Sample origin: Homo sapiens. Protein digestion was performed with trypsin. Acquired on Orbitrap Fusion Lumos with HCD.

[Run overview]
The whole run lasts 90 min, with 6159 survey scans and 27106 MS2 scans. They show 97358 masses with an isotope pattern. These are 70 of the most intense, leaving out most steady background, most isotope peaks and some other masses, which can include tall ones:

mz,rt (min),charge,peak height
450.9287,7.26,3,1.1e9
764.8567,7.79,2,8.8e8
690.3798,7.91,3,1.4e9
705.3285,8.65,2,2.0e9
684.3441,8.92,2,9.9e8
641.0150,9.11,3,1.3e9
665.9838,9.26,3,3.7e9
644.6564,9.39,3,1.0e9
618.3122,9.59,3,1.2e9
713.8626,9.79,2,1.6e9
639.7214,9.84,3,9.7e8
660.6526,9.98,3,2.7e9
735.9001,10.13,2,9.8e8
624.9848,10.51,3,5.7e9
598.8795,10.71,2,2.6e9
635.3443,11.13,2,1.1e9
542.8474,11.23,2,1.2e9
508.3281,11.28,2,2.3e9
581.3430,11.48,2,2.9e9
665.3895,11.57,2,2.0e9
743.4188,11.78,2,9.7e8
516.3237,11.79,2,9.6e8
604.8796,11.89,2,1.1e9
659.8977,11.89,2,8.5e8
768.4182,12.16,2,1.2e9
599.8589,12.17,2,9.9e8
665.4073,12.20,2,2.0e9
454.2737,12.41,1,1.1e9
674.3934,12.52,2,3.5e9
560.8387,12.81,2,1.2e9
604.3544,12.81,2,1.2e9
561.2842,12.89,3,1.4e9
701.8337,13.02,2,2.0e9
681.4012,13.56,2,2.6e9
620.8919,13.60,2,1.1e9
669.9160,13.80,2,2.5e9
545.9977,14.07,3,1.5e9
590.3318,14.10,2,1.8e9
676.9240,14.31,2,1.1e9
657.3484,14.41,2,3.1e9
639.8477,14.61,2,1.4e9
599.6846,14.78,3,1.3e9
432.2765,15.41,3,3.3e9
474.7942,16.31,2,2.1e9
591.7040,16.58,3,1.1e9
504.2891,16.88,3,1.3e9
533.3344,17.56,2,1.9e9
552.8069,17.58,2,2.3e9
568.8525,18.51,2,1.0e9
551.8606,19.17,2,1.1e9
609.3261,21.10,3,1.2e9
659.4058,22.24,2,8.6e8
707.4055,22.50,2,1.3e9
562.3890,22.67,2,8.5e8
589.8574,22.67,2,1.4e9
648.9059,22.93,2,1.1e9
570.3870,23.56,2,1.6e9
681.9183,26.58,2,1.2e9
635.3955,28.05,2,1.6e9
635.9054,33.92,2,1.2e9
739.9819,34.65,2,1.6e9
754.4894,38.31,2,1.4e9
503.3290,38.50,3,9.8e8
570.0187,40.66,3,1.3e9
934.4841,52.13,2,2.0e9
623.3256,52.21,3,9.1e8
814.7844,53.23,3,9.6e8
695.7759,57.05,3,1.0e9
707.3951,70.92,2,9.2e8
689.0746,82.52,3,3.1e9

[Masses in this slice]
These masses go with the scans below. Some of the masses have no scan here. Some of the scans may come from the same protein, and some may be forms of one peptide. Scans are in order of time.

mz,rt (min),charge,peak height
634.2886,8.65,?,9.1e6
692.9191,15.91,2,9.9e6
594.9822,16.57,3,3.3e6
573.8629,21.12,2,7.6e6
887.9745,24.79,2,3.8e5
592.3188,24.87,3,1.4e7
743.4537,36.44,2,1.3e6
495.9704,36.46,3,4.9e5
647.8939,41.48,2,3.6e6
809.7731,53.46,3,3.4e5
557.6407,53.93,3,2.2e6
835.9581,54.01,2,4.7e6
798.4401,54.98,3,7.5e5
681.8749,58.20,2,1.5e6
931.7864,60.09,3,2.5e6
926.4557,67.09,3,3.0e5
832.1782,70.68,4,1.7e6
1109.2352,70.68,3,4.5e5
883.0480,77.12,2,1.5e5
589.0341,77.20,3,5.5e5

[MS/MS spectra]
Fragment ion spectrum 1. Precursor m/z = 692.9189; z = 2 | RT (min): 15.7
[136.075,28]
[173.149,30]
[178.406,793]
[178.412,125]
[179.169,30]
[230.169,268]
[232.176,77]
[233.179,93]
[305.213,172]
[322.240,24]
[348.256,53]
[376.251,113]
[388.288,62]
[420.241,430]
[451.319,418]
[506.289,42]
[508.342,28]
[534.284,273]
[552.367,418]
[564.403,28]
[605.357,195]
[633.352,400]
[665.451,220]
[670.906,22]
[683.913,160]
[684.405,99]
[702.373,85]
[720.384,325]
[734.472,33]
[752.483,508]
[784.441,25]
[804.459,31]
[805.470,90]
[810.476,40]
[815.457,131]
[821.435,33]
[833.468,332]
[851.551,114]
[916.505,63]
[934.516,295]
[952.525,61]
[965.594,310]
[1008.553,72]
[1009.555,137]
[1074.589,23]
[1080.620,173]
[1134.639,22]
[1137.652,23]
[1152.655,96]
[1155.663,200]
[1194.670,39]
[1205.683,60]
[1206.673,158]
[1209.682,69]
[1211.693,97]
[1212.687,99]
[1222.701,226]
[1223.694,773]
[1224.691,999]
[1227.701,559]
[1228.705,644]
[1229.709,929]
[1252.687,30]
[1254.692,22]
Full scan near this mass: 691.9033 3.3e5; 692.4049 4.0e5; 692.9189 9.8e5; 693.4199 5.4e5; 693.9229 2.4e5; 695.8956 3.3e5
Assigned peaks:
* 451.319 = y1 +K[TMTpro]
* 552.367 = y2 +T
* 665.451 = y3 +L
* 752.483 = y4 +S
* 851.551 = y5 +V
* 965.594 = y6 +N
* 420.241 = b1 +[TMTpro]-D
* 534.284 = b2 +N
* 633.352 = b3 +V
* 720.384 = b4 +S
* 833.468 = b5 +L
* 934.516 = b6 +T
* 734.472 = y4-H2O
* 702.373 = b4-H2O
* 815.457 = b5-H2O
* 916.505 = b6-H2O
* 506.289 = a2
* 605.357 = a3
* 805.470 = a5
* 683.913 = parent-H2O++
* 684.405 = parent-NH3++
* 305.213 = cleaved tag
Proposed peptides:
- [TMTpro]-DNVSLTK[TMTpro] [80%]
- [TMTpro]-DNVSITK[TMTpro] [20%]
These differ only by I and L, which have the same mass.
Protein: Pericentrin (PCNT, O95613) (or a close relative)

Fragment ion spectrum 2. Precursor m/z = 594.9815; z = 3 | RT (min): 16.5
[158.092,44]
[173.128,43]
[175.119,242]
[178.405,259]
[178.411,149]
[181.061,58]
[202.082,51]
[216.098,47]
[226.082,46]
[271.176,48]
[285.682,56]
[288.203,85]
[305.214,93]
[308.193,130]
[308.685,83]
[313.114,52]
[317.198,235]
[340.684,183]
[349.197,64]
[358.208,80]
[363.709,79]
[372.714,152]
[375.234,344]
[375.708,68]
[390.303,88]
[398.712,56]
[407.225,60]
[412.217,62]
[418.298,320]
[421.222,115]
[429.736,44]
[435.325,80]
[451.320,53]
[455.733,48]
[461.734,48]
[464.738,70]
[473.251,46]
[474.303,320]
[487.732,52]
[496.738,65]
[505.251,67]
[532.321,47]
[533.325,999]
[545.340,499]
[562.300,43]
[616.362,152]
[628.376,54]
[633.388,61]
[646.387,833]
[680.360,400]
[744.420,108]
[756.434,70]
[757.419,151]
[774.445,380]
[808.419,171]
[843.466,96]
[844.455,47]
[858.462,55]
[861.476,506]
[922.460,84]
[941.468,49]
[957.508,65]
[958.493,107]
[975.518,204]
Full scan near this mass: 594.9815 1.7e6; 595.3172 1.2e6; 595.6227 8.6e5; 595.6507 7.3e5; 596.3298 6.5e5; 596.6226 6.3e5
Assigned peaks:
* 175.119 = y1 +R
* 288.203 = y2 +L
* 375.234 = y3 +S
* 474.303 = y4 +V
* 545.340 = y5 +A
* 646.387 = y6 +T
* 774.445 = y7 +Q
* 861.476 = y8 +S
* 975.518 = y9 +N
* 418.298 = b1 +[TMTpro]-L
* 533.325 = b2 +D
* 680.360 = b3 +M[Oxidation]
* 808.419 = b4 +Q
* 922.460 = b5 +N
* 158.092 = y1-NH3
* 271.176 = y2-NH3
* 358.208 = y3-NH3
* 628.376 = y6-H2O
* 756.434 = y7-H2O
* 757.419 = y7-NH3
* 843.466 = y8-H2O
* 844.455 = y8-NH3
* 957.508 = y9-H2O
* 958.493 = y9-NH3
* 616.362 = b3-CH4SO
* 744.420 = b4-CH4SO
* 858.462 = b5-CH4SO
* 390.303 = a1
* 202.082 = int NS
* 216.098 = int SQ
* 305.214 = cleaved tag
Proposed peptides:
- [TMTpro]-LDM[Oxidation]QNSQTAVSLR [99%]
Protein: Pericentrin (PCNT, O95613)

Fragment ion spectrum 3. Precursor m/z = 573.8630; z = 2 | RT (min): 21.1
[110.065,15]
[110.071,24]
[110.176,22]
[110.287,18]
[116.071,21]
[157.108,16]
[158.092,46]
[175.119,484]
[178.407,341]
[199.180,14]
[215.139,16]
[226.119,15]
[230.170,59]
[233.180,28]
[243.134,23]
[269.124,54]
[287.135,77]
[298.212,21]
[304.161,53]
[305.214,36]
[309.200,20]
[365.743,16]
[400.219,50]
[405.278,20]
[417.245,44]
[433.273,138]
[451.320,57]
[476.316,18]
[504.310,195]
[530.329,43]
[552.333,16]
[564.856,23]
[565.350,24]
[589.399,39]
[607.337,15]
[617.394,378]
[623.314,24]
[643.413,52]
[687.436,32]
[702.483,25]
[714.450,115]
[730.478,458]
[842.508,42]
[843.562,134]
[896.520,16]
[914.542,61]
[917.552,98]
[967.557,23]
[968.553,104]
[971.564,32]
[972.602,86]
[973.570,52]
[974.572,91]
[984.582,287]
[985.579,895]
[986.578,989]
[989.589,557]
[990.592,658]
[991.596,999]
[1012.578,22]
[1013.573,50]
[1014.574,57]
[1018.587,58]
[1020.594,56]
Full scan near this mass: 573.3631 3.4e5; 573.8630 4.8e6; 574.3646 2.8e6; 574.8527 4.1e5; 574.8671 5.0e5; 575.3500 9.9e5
Assigned peaks:
* 175.119 = y1 +R
* 304.161 = y2 +E
* 417.245 = y3 +I
* 530.329 = y4 +L
* 643.413 = y5 +L
* 714.450 = y6 +A
* 433.273 = b1 +[TMTpro]-Q
* 504.310 = b2 +A
* 617.394 = b3 +L
* 730.478 = b4 +L
* 843.562 = b5 +I
* 972.602 = b6 +E
* 157.108 = y1-H2O
* 158.092 = y1-NH3
* 287.135 = y2-NH3
* 400.219 = y3-NH3
* 405.278 = a1
* 476.316 = a2
* 589.399 = a3
* 702.483 = a4
* 564.856 = parent-H2O++
* 565.350 = parent-NH3++
* 298.212 = int ALL
* 305.214 = cleaved tag
Proposed peptides:
- [TMTpro]-QALLIER [99%]
Protein: Acidic fibroblast growth factor intracellular-binding protein (FIBP, O43427)

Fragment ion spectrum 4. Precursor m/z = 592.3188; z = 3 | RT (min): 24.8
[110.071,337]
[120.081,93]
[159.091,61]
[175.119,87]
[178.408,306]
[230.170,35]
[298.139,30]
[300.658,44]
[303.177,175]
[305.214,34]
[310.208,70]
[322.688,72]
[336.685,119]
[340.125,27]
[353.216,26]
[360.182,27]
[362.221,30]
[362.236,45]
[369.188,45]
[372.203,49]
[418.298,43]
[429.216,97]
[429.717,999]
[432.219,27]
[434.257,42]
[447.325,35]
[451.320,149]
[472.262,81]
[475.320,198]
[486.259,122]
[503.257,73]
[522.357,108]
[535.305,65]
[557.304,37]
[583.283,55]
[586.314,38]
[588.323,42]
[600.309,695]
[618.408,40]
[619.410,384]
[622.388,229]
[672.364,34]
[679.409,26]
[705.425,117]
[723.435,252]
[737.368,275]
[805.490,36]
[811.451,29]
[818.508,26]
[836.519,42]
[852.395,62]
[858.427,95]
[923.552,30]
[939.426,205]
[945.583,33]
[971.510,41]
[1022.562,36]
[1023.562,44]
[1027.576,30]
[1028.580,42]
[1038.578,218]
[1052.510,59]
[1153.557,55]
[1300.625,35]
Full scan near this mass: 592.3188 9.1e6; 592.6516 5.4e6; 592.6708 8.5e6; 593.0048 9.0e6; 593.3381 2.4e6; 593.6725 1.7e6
Assigned peaks:
* 175.119 = y1 +R
* 303.177 = y2 +Q
* 432.219 = y3 +E
* 503.257 = y4 +A
* 600.309 = y5 +P
* 300.658 = y5++
* 737.368 = y6 +H
* 369.188 = y6++
* 852.395 = y7 +D
* 939.426 = y8 +S
* 1052.510 = y9 +I
* 1153.557 = y10 +T
* 1300.625 = y11 +F
* 362.236 = b1 +[TMTpro]-G
* 475.320 = b2 +I
* 622.388 = b3 +F
* 723.435 = b4 +T
* 836.519 = b5 +I
* 923.552 = b6 +S
* 1038.578 = b7 +D
* 588.323 = b8++ +H
* 672.364 = b10++ +PA
* 583.283 = y5-NH3
* 360.182 = y6-H2O++
* 705.425 = b4-H2O
* 818.508 = b5-H2O
* 447.325 = a2
* 586.314 = parent-H2O+++
* 298.139 = int PAE
* 340.125 = int SDH
* 110.071 = imm(H)
* 120.081 = imm(F)
* 305.214 = cleaved tag
Proposed peptides:
- [TMTpro]-GIFTISDHPAEQR [99%]
Protein: Pericentrin (PCNT, O95613)
Likely interfering peptide: [TMTpro]-ETHADLWPAK[TMTpro], 3+, precursor 592.67. Ions: y1 451.320, y2 522.357, b2 535.305, y3 619.410, y4 805.490, b5 858.427, b6 971.510

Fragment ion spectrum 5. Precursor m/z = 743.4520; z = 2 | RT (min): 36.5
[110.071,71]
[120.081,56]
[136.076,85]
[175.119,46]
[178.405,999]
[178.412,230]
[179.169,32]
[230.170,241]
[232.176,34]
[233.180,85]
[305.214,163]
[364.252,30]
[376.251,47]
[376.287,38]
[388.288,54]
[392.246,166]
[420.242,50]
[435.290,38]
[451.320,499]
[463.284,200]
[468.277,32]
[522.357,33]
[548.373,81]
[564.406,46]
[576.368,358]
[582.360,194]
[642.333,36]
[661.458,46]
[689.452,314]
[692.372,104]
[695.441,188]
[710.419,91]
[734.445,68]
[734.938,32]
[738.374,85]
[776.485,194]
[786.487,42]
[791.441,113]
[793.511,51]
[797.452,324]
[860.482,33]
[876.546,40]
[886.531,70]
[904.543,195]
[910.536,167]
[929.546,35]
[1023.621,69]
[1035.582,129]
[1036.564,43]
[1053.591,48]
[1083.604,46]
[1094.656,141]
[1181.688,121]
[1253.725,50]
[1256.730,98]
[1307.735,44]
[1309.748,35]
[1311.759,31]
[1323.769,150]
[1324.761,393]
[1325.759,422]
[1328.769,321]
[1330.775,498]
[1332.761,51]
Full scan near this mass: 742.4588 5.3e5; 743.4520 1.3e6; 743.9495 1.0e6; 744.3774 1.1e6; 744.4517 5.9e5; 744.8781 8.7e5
Assigned peaks:
* 451.320 = y1 +K[TMTpro]
* 582.360 = y2 +M
* 710.419 = y3 +Q
* 797.452 = y4 +S
* 910.536 = y5 +L
* 1023.621 = y6 +L
* 1094.656 = y7 +A
* 392.246 = b1 +[TMTpro]-S
* 463.284 = b2 +A
* 576.368 = b3 +L
* 689.452 = b4 +L
* 776.485 = b5 +S
* 904.543 = b6 +Q
* 1035.582 = b7 +M
* 886.531 = b6-H2O
* 364.252 = a1
* 435.290 = a2
* 548.373 = a3
* 661.458 = a4
* 876.546 = a6
* 734.445 = parent-H2O++
* 734.938 = parent-NH3++
* 305.214 = cleaved tag
Proposed peptides:
- [TMTpro]-SALLSQMK[TMTpro] [99%]
Protein: Pericentrin (PCNT, O95613)

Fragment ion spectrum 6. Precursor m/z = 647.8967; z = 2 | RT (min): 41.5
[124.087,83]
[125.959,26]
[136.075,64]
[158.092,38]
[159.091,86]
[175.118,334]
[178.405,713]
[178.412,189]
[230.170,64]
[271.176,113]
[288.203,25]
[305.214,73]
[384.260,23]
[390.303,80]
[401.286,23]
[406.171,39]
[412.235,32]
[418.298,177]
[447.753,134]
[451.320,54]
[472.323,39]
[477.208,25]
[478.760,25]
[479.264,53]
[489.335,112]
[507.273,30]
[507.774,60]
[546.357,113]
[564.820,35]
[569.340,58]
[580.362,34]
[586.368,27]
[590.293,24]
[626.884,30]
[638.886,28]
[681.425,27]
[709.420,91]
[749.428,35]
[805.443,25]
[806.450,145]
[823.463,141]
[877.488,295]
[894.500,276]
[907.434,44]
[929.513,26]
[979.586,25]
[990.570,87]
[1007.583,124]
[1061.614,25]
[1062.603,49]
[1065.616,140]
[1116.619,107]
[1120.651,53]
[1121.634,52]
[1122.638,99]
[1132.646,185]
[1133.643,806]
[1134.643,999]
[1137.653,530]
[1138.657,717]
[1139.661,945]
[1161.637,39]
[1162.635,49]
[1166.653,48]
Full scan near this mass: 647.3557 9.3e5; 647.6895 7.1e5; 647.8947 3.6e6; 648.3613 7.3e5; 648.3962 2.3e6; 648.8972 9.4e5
Assigned peaks:
* 175.118 = y1 +R
* 288.203 = y2 +L
* 401.286 = y3 +L
* 472.323 = y4 +A
* 586.368 = y5 +N
* 749.428 = y6 +Y
* 806.450 = y7 +G
* 877.488 = y8 +A
* 418.298 = b1 +[TMTpro]-L
* 489.335 = b2 +A
* 546.357 = b3 +G
* 709.420 = b4 +Y
* 823.463 = b5 +N
* 894.500 = b6 +A
* 1007.583 = b7 +L
* 158.092 = y1-NH3
* 271.176 = y2-NH3
* 384.260 = y3-NH3
* 569.340 = y5-NH3
* 390.303 = a1
* 681.425 = a4
* 979.586 = a7
* 638.886 = parent-H2O++
* 406.171 = int AGYN
* 136.075 = imm(Y)
* 305.214 = cleaved tag
Proposed peptides:
- [TMTpro]-LAGYNALLR [99%]
Protein: MBT domain-containing protein 1 (MBTD1, Q05BQ5)

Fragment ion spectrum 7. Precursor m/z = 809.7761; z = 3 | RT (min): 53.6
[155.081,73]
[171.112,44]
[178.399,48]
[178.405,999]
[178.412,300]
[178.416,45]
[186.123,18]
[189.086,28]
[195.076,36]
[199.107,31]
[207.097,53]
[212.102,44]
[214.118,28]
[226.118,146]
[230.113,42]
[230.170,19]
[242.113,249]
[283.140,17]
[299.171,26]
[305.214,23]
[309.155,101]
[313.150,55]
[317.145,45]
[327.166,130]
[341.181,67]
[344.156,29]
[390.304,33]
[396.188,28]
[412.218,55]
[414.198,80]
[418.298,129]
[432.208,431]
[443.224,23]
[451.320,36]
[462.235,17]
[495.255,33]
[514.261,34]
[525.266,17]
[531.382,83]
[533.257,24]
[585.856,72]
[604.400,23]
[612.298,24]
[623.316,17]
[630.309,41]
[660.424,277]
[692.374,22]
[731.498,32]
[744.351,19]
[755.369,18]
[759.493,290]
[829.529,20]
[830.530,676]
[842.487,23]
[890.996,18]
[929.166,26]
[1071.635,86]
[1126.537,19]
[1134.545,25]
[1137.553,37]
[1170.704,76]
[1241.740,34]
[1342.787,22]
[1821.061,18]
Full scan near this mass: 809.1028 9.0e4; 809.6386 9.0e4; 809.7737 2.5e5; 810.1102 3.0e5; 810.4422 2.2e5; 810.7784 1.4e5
Assigned peaks:
* 207.097 = y2 +TS
* 432.208 = y5 +PGA
* 533.257 = y6 +T
* 630.309 = y7 +P
* 744.351 = y8 +N
* 418.298 = b1 +[TMTpro]-I
* 531.382 = b2 +I
* 660.424 = b3 +E
* 759.493 = b4 +V
* 830.530 = b5 +A
* 1071.635 = b7 +P[Oxidation]Q
* 1170.704 = b8 +V
* 1241.740 = b9 +A
* 1342.787 = b10 +T
* 189.086 = y2-H2O
* 317.145 = y4-H2O
* 414.198 = y5-H2O
* 612.298 = y7-H2O
* 390.304 = a1
* 731.498 = a4
* 155.081 = int PG
* 171.112 = int VA
* 186.123 = int NV-CO
* 199.107 = int PT
* 212.102 = int NP
* 214.118 = int NV
* 226.118 = int PGA
* 230.113 = int TQ
* 242.113 = int P[Oxidation]Q
* 299.171 = int QVA
* 313.150 = int AP[Oxidation]Q
* 327.166 = int TPGA
* 341.181 = int P[Oxidation]QV
* 344.156 = int TQN
* 412.218 = int VAP[Oxidation]Q
* 443.224 = int TQNV
* 525.266 = int PTPGAT
* 305.214 = cleaved tag
Proposed peptides:
- [TMTpro]-IIEVAP[Oxidation]QVATQNVNPTPGATS [75%]
Protein: Selenide, water dikinase 1 (SEPHS1, P49903), if the peptide is right

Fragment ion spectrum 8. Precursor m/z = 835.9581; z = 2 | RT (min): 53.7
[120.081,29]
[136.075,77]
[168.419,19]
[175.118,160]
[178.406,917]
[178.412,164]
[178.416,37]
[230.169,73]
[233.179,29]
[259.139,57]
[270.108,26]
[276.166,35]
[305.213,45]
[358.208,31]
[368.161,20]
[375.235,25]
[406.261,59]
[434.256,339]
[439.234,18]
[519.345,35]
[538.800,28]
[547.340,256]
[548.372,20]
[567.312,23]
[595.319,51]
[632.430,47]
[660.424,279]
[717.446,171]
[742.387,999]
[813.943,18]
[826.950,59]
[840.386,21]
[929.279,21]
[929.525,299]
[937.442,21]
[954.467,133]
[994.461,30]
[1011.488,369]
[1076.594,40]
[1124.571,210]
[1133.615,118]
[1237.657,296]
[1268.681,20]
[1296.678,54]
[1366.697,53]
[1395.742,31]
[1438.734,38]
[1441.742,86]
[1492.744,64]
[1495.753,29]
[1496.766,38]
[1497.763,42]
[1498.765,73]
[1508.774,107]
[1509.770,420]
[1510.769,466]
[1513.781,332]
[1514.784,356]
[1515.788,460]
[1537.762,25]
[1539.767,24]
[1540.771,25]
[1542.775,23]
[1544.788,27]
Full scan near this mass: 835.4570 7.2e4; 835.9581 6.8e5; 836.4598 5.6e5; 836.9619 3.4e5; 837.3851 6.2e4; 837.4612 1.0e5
Assigned peaks:
* 175.118 = y1 +R
* 276.166 = y2 +T
* 375.235 = y3 +V
* 595.319 = y5 +GY
* 742.387 = y6 +F
* 954.467 = y8 +PD
* 1011.488 = y9 +G
* 1124.571 = y10 +L
* 1237.657 = y11 +L
* 434.256 = b1 +[TMTpro]-E
* 547.340 = b2 +L
* 660.424 = b3 +L
* 717.446 = b4 +G
* 929.525 = b6 +PD
* 1076.594 = b7 +F
* 1133.615 = b8 +G
* 1296.678 = b9 +Y
* 1395.742 = b10 +V
* 259.139 = y2-NH3
* 358.208 = y3-NH3
* 840.386 = y7-NH3
* 937.442 = y8-NH3
* 994.461 = y9-NH3
* 406.261 = a1
* 519.345 = a2
* 632.430 = a3
* 1268.681 = a9
* 826.950 = parent-H2O++
* 270.108 = int GPD
* 368.161 = int FGY
* 120.081 = imm(F)
* 136.075 = imm(Y)
* 305.213 = cleaved tag
Proposed peptides:
- [TMTpro]-ELLGPDFGYVTR [99%]
Protein: Protein-arginine deiminase type-2 (PADI2, Q9Y2J8)

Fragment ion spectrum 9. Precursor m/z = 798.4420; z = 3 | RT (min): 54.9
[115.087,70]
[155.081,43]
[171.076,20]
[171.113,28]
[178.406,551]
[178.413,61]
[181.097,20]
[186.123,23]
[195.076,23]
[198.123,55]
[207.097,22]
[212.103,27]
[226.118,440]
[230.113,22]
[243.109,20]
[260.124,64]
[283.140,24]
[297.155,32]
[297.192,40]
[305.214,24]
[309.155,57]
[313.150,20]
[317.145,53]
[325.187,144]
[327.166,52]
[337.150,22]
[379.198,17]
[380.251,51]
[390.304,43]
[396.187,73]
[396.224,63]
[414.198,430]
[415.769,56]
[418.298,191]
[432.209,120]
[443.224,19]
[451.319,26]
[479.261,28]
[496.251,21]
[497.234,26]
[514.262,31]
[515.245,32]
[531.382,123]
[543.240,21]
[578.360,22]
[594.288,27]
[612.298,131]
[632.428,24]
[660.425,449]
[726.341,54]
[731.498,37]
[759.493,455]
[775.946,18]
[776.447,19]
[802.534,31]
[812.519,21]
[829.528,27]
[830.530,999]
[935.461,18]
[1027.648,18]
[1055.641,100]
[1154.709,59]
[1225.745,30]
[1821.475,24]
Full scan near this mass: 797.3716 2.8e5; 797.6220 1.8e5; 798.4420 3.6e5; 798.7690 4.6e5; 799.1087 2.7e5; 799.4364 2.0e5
Assigned peaks: nothing assigned
Proposed peptides: no reliable match

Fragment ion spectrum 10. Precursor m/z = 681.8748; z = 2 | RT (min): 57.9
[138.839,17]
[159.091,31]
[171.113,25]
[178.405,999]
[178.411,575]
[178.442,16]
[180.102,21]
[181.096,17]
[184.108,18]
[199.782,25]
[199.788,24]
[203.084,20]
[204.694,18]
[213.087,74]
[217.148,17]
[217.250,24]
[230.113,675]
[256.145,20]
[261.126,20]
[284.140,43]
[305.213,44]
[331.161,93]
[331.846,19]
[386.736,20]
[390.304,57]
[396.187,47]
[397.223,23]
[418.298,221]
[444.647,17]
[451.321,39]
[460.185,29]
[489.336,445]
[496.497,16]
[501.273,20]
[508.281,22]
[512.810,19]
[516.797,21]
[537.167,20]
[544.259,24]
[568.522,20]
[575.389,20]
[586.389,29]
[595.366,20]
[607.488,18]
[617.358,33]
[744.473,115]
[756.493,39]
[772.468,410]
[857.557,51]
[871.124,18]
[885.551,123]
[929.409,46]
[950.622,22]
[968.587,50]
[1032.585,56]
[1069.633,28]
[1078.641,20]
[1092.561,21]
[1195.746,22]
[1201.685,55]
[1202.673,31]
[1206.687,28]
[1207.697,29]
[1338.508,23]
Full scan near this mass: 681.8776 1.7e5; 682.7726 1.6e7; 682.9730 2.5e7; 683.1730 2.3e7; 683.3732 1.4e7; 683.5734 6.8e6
Assigned peaks:
* 230.113 = y2 +PN
* 331.161 = y3 +T
* 418.298 = b1 +[TMTpro]-I
* 489.336 = b2 +A
* 586.389 = b3 +P
* 772.468 = b4 +W
* 885.551 = b5 +I
* 1032.585 = b6 +M[Oxidation]
* 213.087 = y2-NH3
* 460.185 = y4-H2O
* 968.587 = b6-CH4SO
* 1069.633 = b7-CH4SO
* 390.304 = a1
* 744.473 = a4
* 857.557 = a5
* 256.145 = int PW-CO
* 261.126 = int IM[Oxidation]
* 284.140 = int PW
* 397.223 = int PWI
* 544.259 = int PWIM[Oxidation]
* 159.091 = imm(W)
* 305.213 = cleaved tag
Proposed peptides:
- [TMTpro]-IAPWIM[Oxidation]TPN [99%]
Protein: Protein-arginine deiminase type-2 (PADI2, Q9Y2J8)

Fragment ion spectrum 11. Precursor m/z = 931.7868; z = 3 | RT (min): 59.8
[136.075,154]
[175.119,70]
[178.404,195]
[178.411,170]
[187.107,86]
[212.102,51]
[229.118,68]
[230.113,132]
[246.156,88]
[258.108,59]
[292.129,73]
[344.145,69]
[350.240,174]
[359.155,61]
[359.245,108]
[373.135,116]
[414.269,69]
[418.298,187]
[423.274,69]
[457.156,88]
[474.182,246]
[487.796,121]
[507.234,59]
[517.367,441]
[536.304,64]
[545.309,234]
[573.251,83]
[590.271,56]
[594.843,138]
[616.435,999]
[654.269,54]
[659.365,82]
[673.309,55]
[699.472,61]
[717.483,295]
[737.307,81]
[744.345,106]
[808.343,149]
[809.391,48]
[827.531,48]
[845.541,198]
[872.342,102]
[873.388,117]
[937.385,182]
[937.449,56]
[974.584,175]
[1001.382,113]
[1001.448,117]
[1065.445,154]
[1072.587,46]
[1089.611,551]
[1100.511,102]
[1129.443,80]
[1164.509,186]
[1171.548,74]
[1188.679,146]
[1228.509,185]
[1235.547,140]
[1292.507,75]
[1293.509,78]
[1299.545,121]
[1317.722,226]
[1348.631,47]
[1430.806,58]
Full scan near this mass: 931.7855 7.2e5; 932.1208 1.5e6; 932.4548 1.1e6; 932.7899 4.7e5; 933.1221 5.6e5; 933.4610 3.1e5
Assigned peaks:
* 175.119 = y1 +R
* 246.156 = y2 +A
* 507.234 = y4 +NM[Oxidation]
* 872.342 = y7 +AMM[Dioxidation]
* 1001.382 = y8 +E
* 1129.443 = y9 +Q
* 1292.507 = y10 +Y
* 418.298 = b1 +[TMTpro]-L
* 517.367 = b2 +V
* 616.435 = b3 +V
* 717.483 = b4 +T
* 845.541 = b5 +Q
* 974.584 = b6 +E
* 1089.611 = b7 +D
* 1188.679 = b8 +V
* 1317.722 = b9 +E
* 1430.806 = b10 +L
* 737.307 = y6-CH4SO
* 808.343 = y7-CH4SO
* 937.385 = y8-CH4SO
* 1065.445 = y9-CH4SO
* 1228.509 = y10-CH4SO
* 1299.545 = y11-CH4SO
* 699.472 = b4-H2O
* 827.531 = b5-H2O
* 1072.587 = b7-NH3
* 212.102 = int TQ-H2O
* 229.118 = int VE
* 230.113 = int TQ
* 258.108 = int QE
* 292.129 = int YQ
* 344.145 = int EDV
* 359.155 = int TQE
* 373.135 = int QED
* 474.182 = int TQED
* 136.075 = imm(Y)
* 1293.509 = y10 iso1
Proposed peptides:
- [TMTpro]-LVVTQEDVELAYQEAMM[Dioxidation]NM[Oxidation]AR [50%]
- [TMTpro]-LVVTQEDVELAYQEAM[Dioxidation]MNM[Oxidation]AR [35%]
The fragments leave the site open.
Protein: Selenide, water dikinase 1 (SEPHS1, P49903)

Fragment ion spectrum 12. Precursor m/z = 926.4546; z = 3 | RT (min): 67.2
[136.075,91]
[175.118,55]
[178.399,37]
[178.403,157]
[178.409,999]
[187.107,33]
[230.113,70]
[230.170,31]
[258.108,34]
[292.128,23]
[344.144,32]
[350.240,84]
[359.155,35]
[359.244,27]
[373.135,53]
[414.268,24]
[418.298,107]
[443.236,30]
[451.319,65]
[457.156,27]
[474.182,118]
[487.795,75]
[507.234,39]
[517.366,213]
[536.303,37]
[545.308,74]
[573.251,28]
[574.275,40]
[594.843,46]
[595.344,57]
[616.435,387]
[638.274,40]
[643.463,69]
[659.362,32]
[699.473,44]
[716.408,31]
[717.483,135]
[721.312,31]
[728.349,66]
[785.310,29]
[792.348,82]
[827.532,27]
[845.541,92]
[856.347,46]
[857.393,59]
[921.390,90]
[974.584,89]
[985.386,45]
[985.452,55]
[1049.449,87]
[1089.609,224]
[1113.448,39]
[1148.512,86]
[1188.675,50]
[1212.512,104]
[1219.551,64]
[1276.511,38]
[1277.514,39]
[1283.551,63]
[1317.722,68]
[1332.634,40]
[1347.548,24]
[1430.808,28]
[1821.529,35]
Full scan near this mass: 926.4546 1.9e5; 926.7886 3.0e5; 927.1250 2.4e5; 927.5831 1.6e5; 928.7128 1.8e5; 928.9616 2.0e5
Assigned peaks:
* 175.118 = y1 +R
* 507.234 = y4 +NM[Oxidation]A
* 638.274 = y5 +M
* 785.310 = y6 +M[Oxidation]
* 856.347 = y7 +A
* 985.386 = y8 +E
* 1113.448 = y9 +Q
* 1276.511 = y10 +Y
* 1347.548 = y11 +A
* 721.312 = y18+++
* 418.298 = b1 +[TMTpro]-L
* 517.366 = b2 +V
* 616.435 = b3 +V
* 717.483 = b4 +T
* 845.541 = b5 +Q
* 974.584 = b6 +E
* 1089.609 = b7 +D
* 1188.675 = b8 +V
* 1317.722 = b9 +E
* 1430.808 = b10 +L
* 443.236 = y4-CH4SO
* 574.275 = y5-CH4SO
* 792.348 = y7-CH4SO
* 921.390 = y8-CH4SO
* 1049.449 = y9-CH4SO
* 1212.512 = y10-CH4SO
* 1283.551 = y11-CH4SO
* 699.473 = b4-H2O
* 827.532 = b5-H2O
* 344.144 = int EDV
* 359.155 = int TQE
* 373.135 = int QED
* 474.182 = int TQED
* 136.075 = imm(Y)
* 1277.514 = y10 iso1
Proposed peptides:
- [TMTpro]-LVVTQEDVELAYQEAM[Oxidation]MNM[Oxidation]AR [90%]
Protein: Selenide, water dikinase 1 (SEPHS1, P49903)

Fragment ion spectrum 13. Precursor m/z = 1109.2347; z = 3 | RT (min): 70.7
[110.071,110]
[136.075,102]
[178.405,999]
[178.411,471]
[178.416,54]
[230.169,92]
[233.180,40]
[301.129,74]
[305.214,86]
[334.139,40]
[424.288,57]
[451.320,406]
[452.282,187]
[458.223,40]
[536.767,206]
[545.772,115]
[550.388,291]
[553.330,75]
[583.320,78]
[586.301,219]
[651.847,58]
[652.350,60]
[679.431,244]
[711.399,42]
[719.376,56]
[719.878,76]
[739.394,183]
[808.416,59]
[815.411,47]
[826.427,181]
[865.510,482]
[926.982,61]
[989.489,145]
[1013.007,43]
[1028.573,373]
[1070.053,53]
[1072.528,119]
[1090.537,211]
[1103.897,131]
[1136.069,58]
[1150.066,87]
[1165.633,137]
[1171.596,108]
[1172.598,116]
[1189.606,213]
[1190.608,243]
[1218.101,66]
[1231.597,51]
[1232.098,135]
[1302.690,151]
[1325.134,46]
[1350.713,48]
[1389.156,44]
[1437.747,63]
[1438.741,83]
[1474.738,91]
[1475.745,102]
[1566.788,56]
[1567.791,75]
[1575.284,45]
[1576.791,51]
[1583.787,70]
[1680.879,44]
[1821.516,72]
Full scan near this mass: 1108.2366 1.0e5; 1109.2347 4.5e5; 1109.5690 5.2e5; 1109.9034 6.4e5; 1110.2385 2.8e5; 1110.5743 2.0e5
Assigned peaks:
* 451.320 = y1 +K[TMTpro]
* 550.388 = y2 +V
* 679.431 = y3 +E
* 865.510 = y4 +W
* 1028.573 = y5 +Y
* 1165.633 = y6 +H
* 583.320 = y6++
* 1350.713 = y8 +GQ
* 1437.747 = y9 +S
* 719.376 = y9++
* 1566.788 = y10 +E
* 452.282 = b1 +[TMTpro]-F
* 553.330 = b2 +T
* 739.394 = b4 +GE
* 826.427 = b5 +S
* 989.489 = b6 +Y
* 1090.537 = b7 +T
* 1189.606 = b8 +V
* 1302.690 = b9 +L
* 1474.738 = b11 +GD
* 808.416 = b5-H2O
* 1072.528 = b7-H2O
* 1171.596 = b8-H2O
* 424.288 = a1
* 711.399 = a4
* 301.129 = int HY
* 110.071 = imm(H)
* 136.075 = imm(Y)
* 305.214 = cleaved tag
* 719.878 = y9++ iso1
* 1172.598 = b8-H2O iso1
* 1190.608 = b8 iso1
* 1438.741 = y9 iso1
* 1475.745 = b11 iso1
* 1567.791 = y10 iso1
Proposed peptides:
- [TMTpro]-FTGESYTVLGDTAIESGQHYWEVK[TMTpro] [99%]
Protein: FSD1-like protein (FSD1L, Q9BXM9)

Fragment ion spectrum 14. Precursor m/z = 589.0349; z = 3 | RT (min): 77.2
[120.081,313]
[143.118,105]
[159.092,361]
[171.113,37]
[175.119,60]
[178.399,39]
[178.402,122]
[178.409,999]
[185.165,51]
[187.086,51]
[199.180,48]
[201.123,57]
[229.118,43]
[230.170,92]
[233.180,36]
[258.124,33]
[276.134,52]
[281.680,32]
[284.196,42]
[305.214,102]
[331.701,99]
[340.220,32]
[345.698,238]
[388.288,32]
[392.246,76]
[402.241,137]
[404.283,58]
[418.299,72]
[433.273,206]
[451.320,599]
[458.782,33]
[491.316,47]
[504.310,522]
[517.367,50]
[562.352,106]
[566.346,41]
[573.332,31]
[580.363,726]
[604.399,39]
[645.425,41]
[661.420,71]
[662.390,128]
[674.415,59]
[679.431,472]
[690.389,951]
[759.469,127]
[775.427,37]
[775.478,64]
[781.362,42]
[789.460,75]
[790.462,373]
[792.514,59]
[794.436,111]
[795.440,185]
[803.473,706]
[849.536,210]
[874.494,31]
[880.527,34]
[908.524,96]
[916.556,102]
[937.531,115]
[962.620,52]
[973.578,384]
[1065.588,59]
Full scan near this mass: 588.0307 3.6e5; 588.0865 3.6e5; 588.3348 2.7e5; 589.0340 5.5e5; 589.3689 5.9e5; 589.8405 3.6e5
Assigned peaks:
* 451.320 = y1 +K[TMTpro]
* 580.363 = y2 +E
* 679.431 = y3 +V
* 340.220 = y3++
* 792.514 = y4 +I
* 849.536 = y5 +G
* 962.620 = y6 +I
* 433.273 = b1 +[TMTpro]-Q
* 504.310 = b2 +A
* 690.389 = b3 +W
* 803.473 = b4 +I
* 916.556 = b5 +I
* 973.578 = b6 +G
* 562.352 = y2-H2O
* 281.680 = y2-H2O++
* 661.420 = y3-H2O
* 662.390 = a3
* 775.478 = a4
* 143.118 = int IG-CO
* 171.113 = int IG
* 201.123 = int VE-CO
* 229.118 = int VE
* 258.124 = int AW
* 284.196 = int IIG
* 159.092 = imm(W)
* 305.214 = cleaved tag
Proposed peptides:
- [TMTpro]-QAWIIGIVEK[TMTpro] [99%]
Protein: Selenide, water dikinase 1 (SEPHS1, P49903)

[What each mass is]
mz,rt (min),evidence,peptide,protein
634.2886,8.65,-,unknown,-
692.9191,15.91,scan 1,[TMTpro]-DNVSLTK[TMTpro] (I or L uncertain),PCNT (or a close relative)
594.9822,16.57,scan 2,[TMTpro]-LDM[Oxidation]QNSQTAVSLR,PCNT
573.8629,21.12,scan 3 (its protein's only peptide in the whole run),[TMTpro]-QALLIER,FIBP (rests on one peptide)
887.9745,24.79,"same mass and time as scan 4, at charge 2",[TMTpro]-GIFTISDHPAEQR,PCNT
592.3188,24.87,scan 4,[TMTpro]-GIFTISDHPAEQR,PCNT
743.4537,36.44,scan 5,[TMTpro]-SALLSQMK[TMTpro],PCNT
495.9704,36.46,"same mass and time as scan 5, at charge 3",[TMTpro]-SALLSQMK[TMTpro],PCNT
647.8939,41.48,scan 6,[TMTpro]-LAGYNALLR,MBTD1
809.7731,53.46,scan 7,[TMTpro]-IIEVAP[Oxidation]QVATQNVNPTPGATS (uncertain),"SEPHS1, if the peptide is right"
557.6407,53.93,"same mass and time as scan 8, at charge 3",[TMTpro]-ELLGPDFGYVTR,PADI2
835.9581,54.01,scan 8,[TMTpro]-ELLGPDFGYVTR,PADI2
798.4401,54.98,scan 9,unknown,-
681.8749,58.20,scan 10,[TMTpro]-IAPWIM[Oxidation]TPN,PADI2
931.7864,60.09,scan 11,[TMTpro]-LVVTQEDVELAYQEAMM[Dioxidation]NM[Oxidation]AR (site uncertain),SEPHS1
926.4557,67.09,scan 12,[TMTpro]-LVVTQEDVELAYQEAM[Oxidation]MNM[Oxidation]AR,SEPHS1
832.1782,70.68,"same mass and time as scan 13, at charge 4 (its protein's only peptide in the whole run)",[TMTpro]-FTGESYTVLGDTAIESGQHYWEVK[TMTpro],FSD1L (rests on one peptide)
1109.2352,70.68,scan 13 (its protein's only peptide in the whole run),[TMTpro]-FTGESYTVLGDTAIESGQHYWEVK[TMTpro],FSD1L (rests on one peptide)
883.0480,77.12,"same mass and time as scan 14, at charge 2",[TMTpro]-QAWIIGIVEK[TMTpro],SEPHS1
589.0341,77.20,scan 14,[TMTpro]-QAWIIGIVEK[TMTpro],SEPHS1

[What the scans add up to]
- Scans 1, 2, 4 and 5: 4 peptides of Pericentrin (PCNT, O95613). These scans cover residues 196-208, 1430-1437, 1683-1695 and 3051-3057 of its 3336 residues. 1 of the peptides could also come from a close relative.
- Scans 8 and 10: 2 peptides of Protein-arginine deiminase type-2 (PADI2, Q9Y2J8). These scans cover residues 294-302 and 384-395 of its 665 residues.
- Scans 11, 12 and 14: 2 peptides of Selenide, water dikinase 1 (SEPHS1, P49903). These scans cover residues 226-246 and 350-359 of its 392 residues. Scan 7 may belong here too.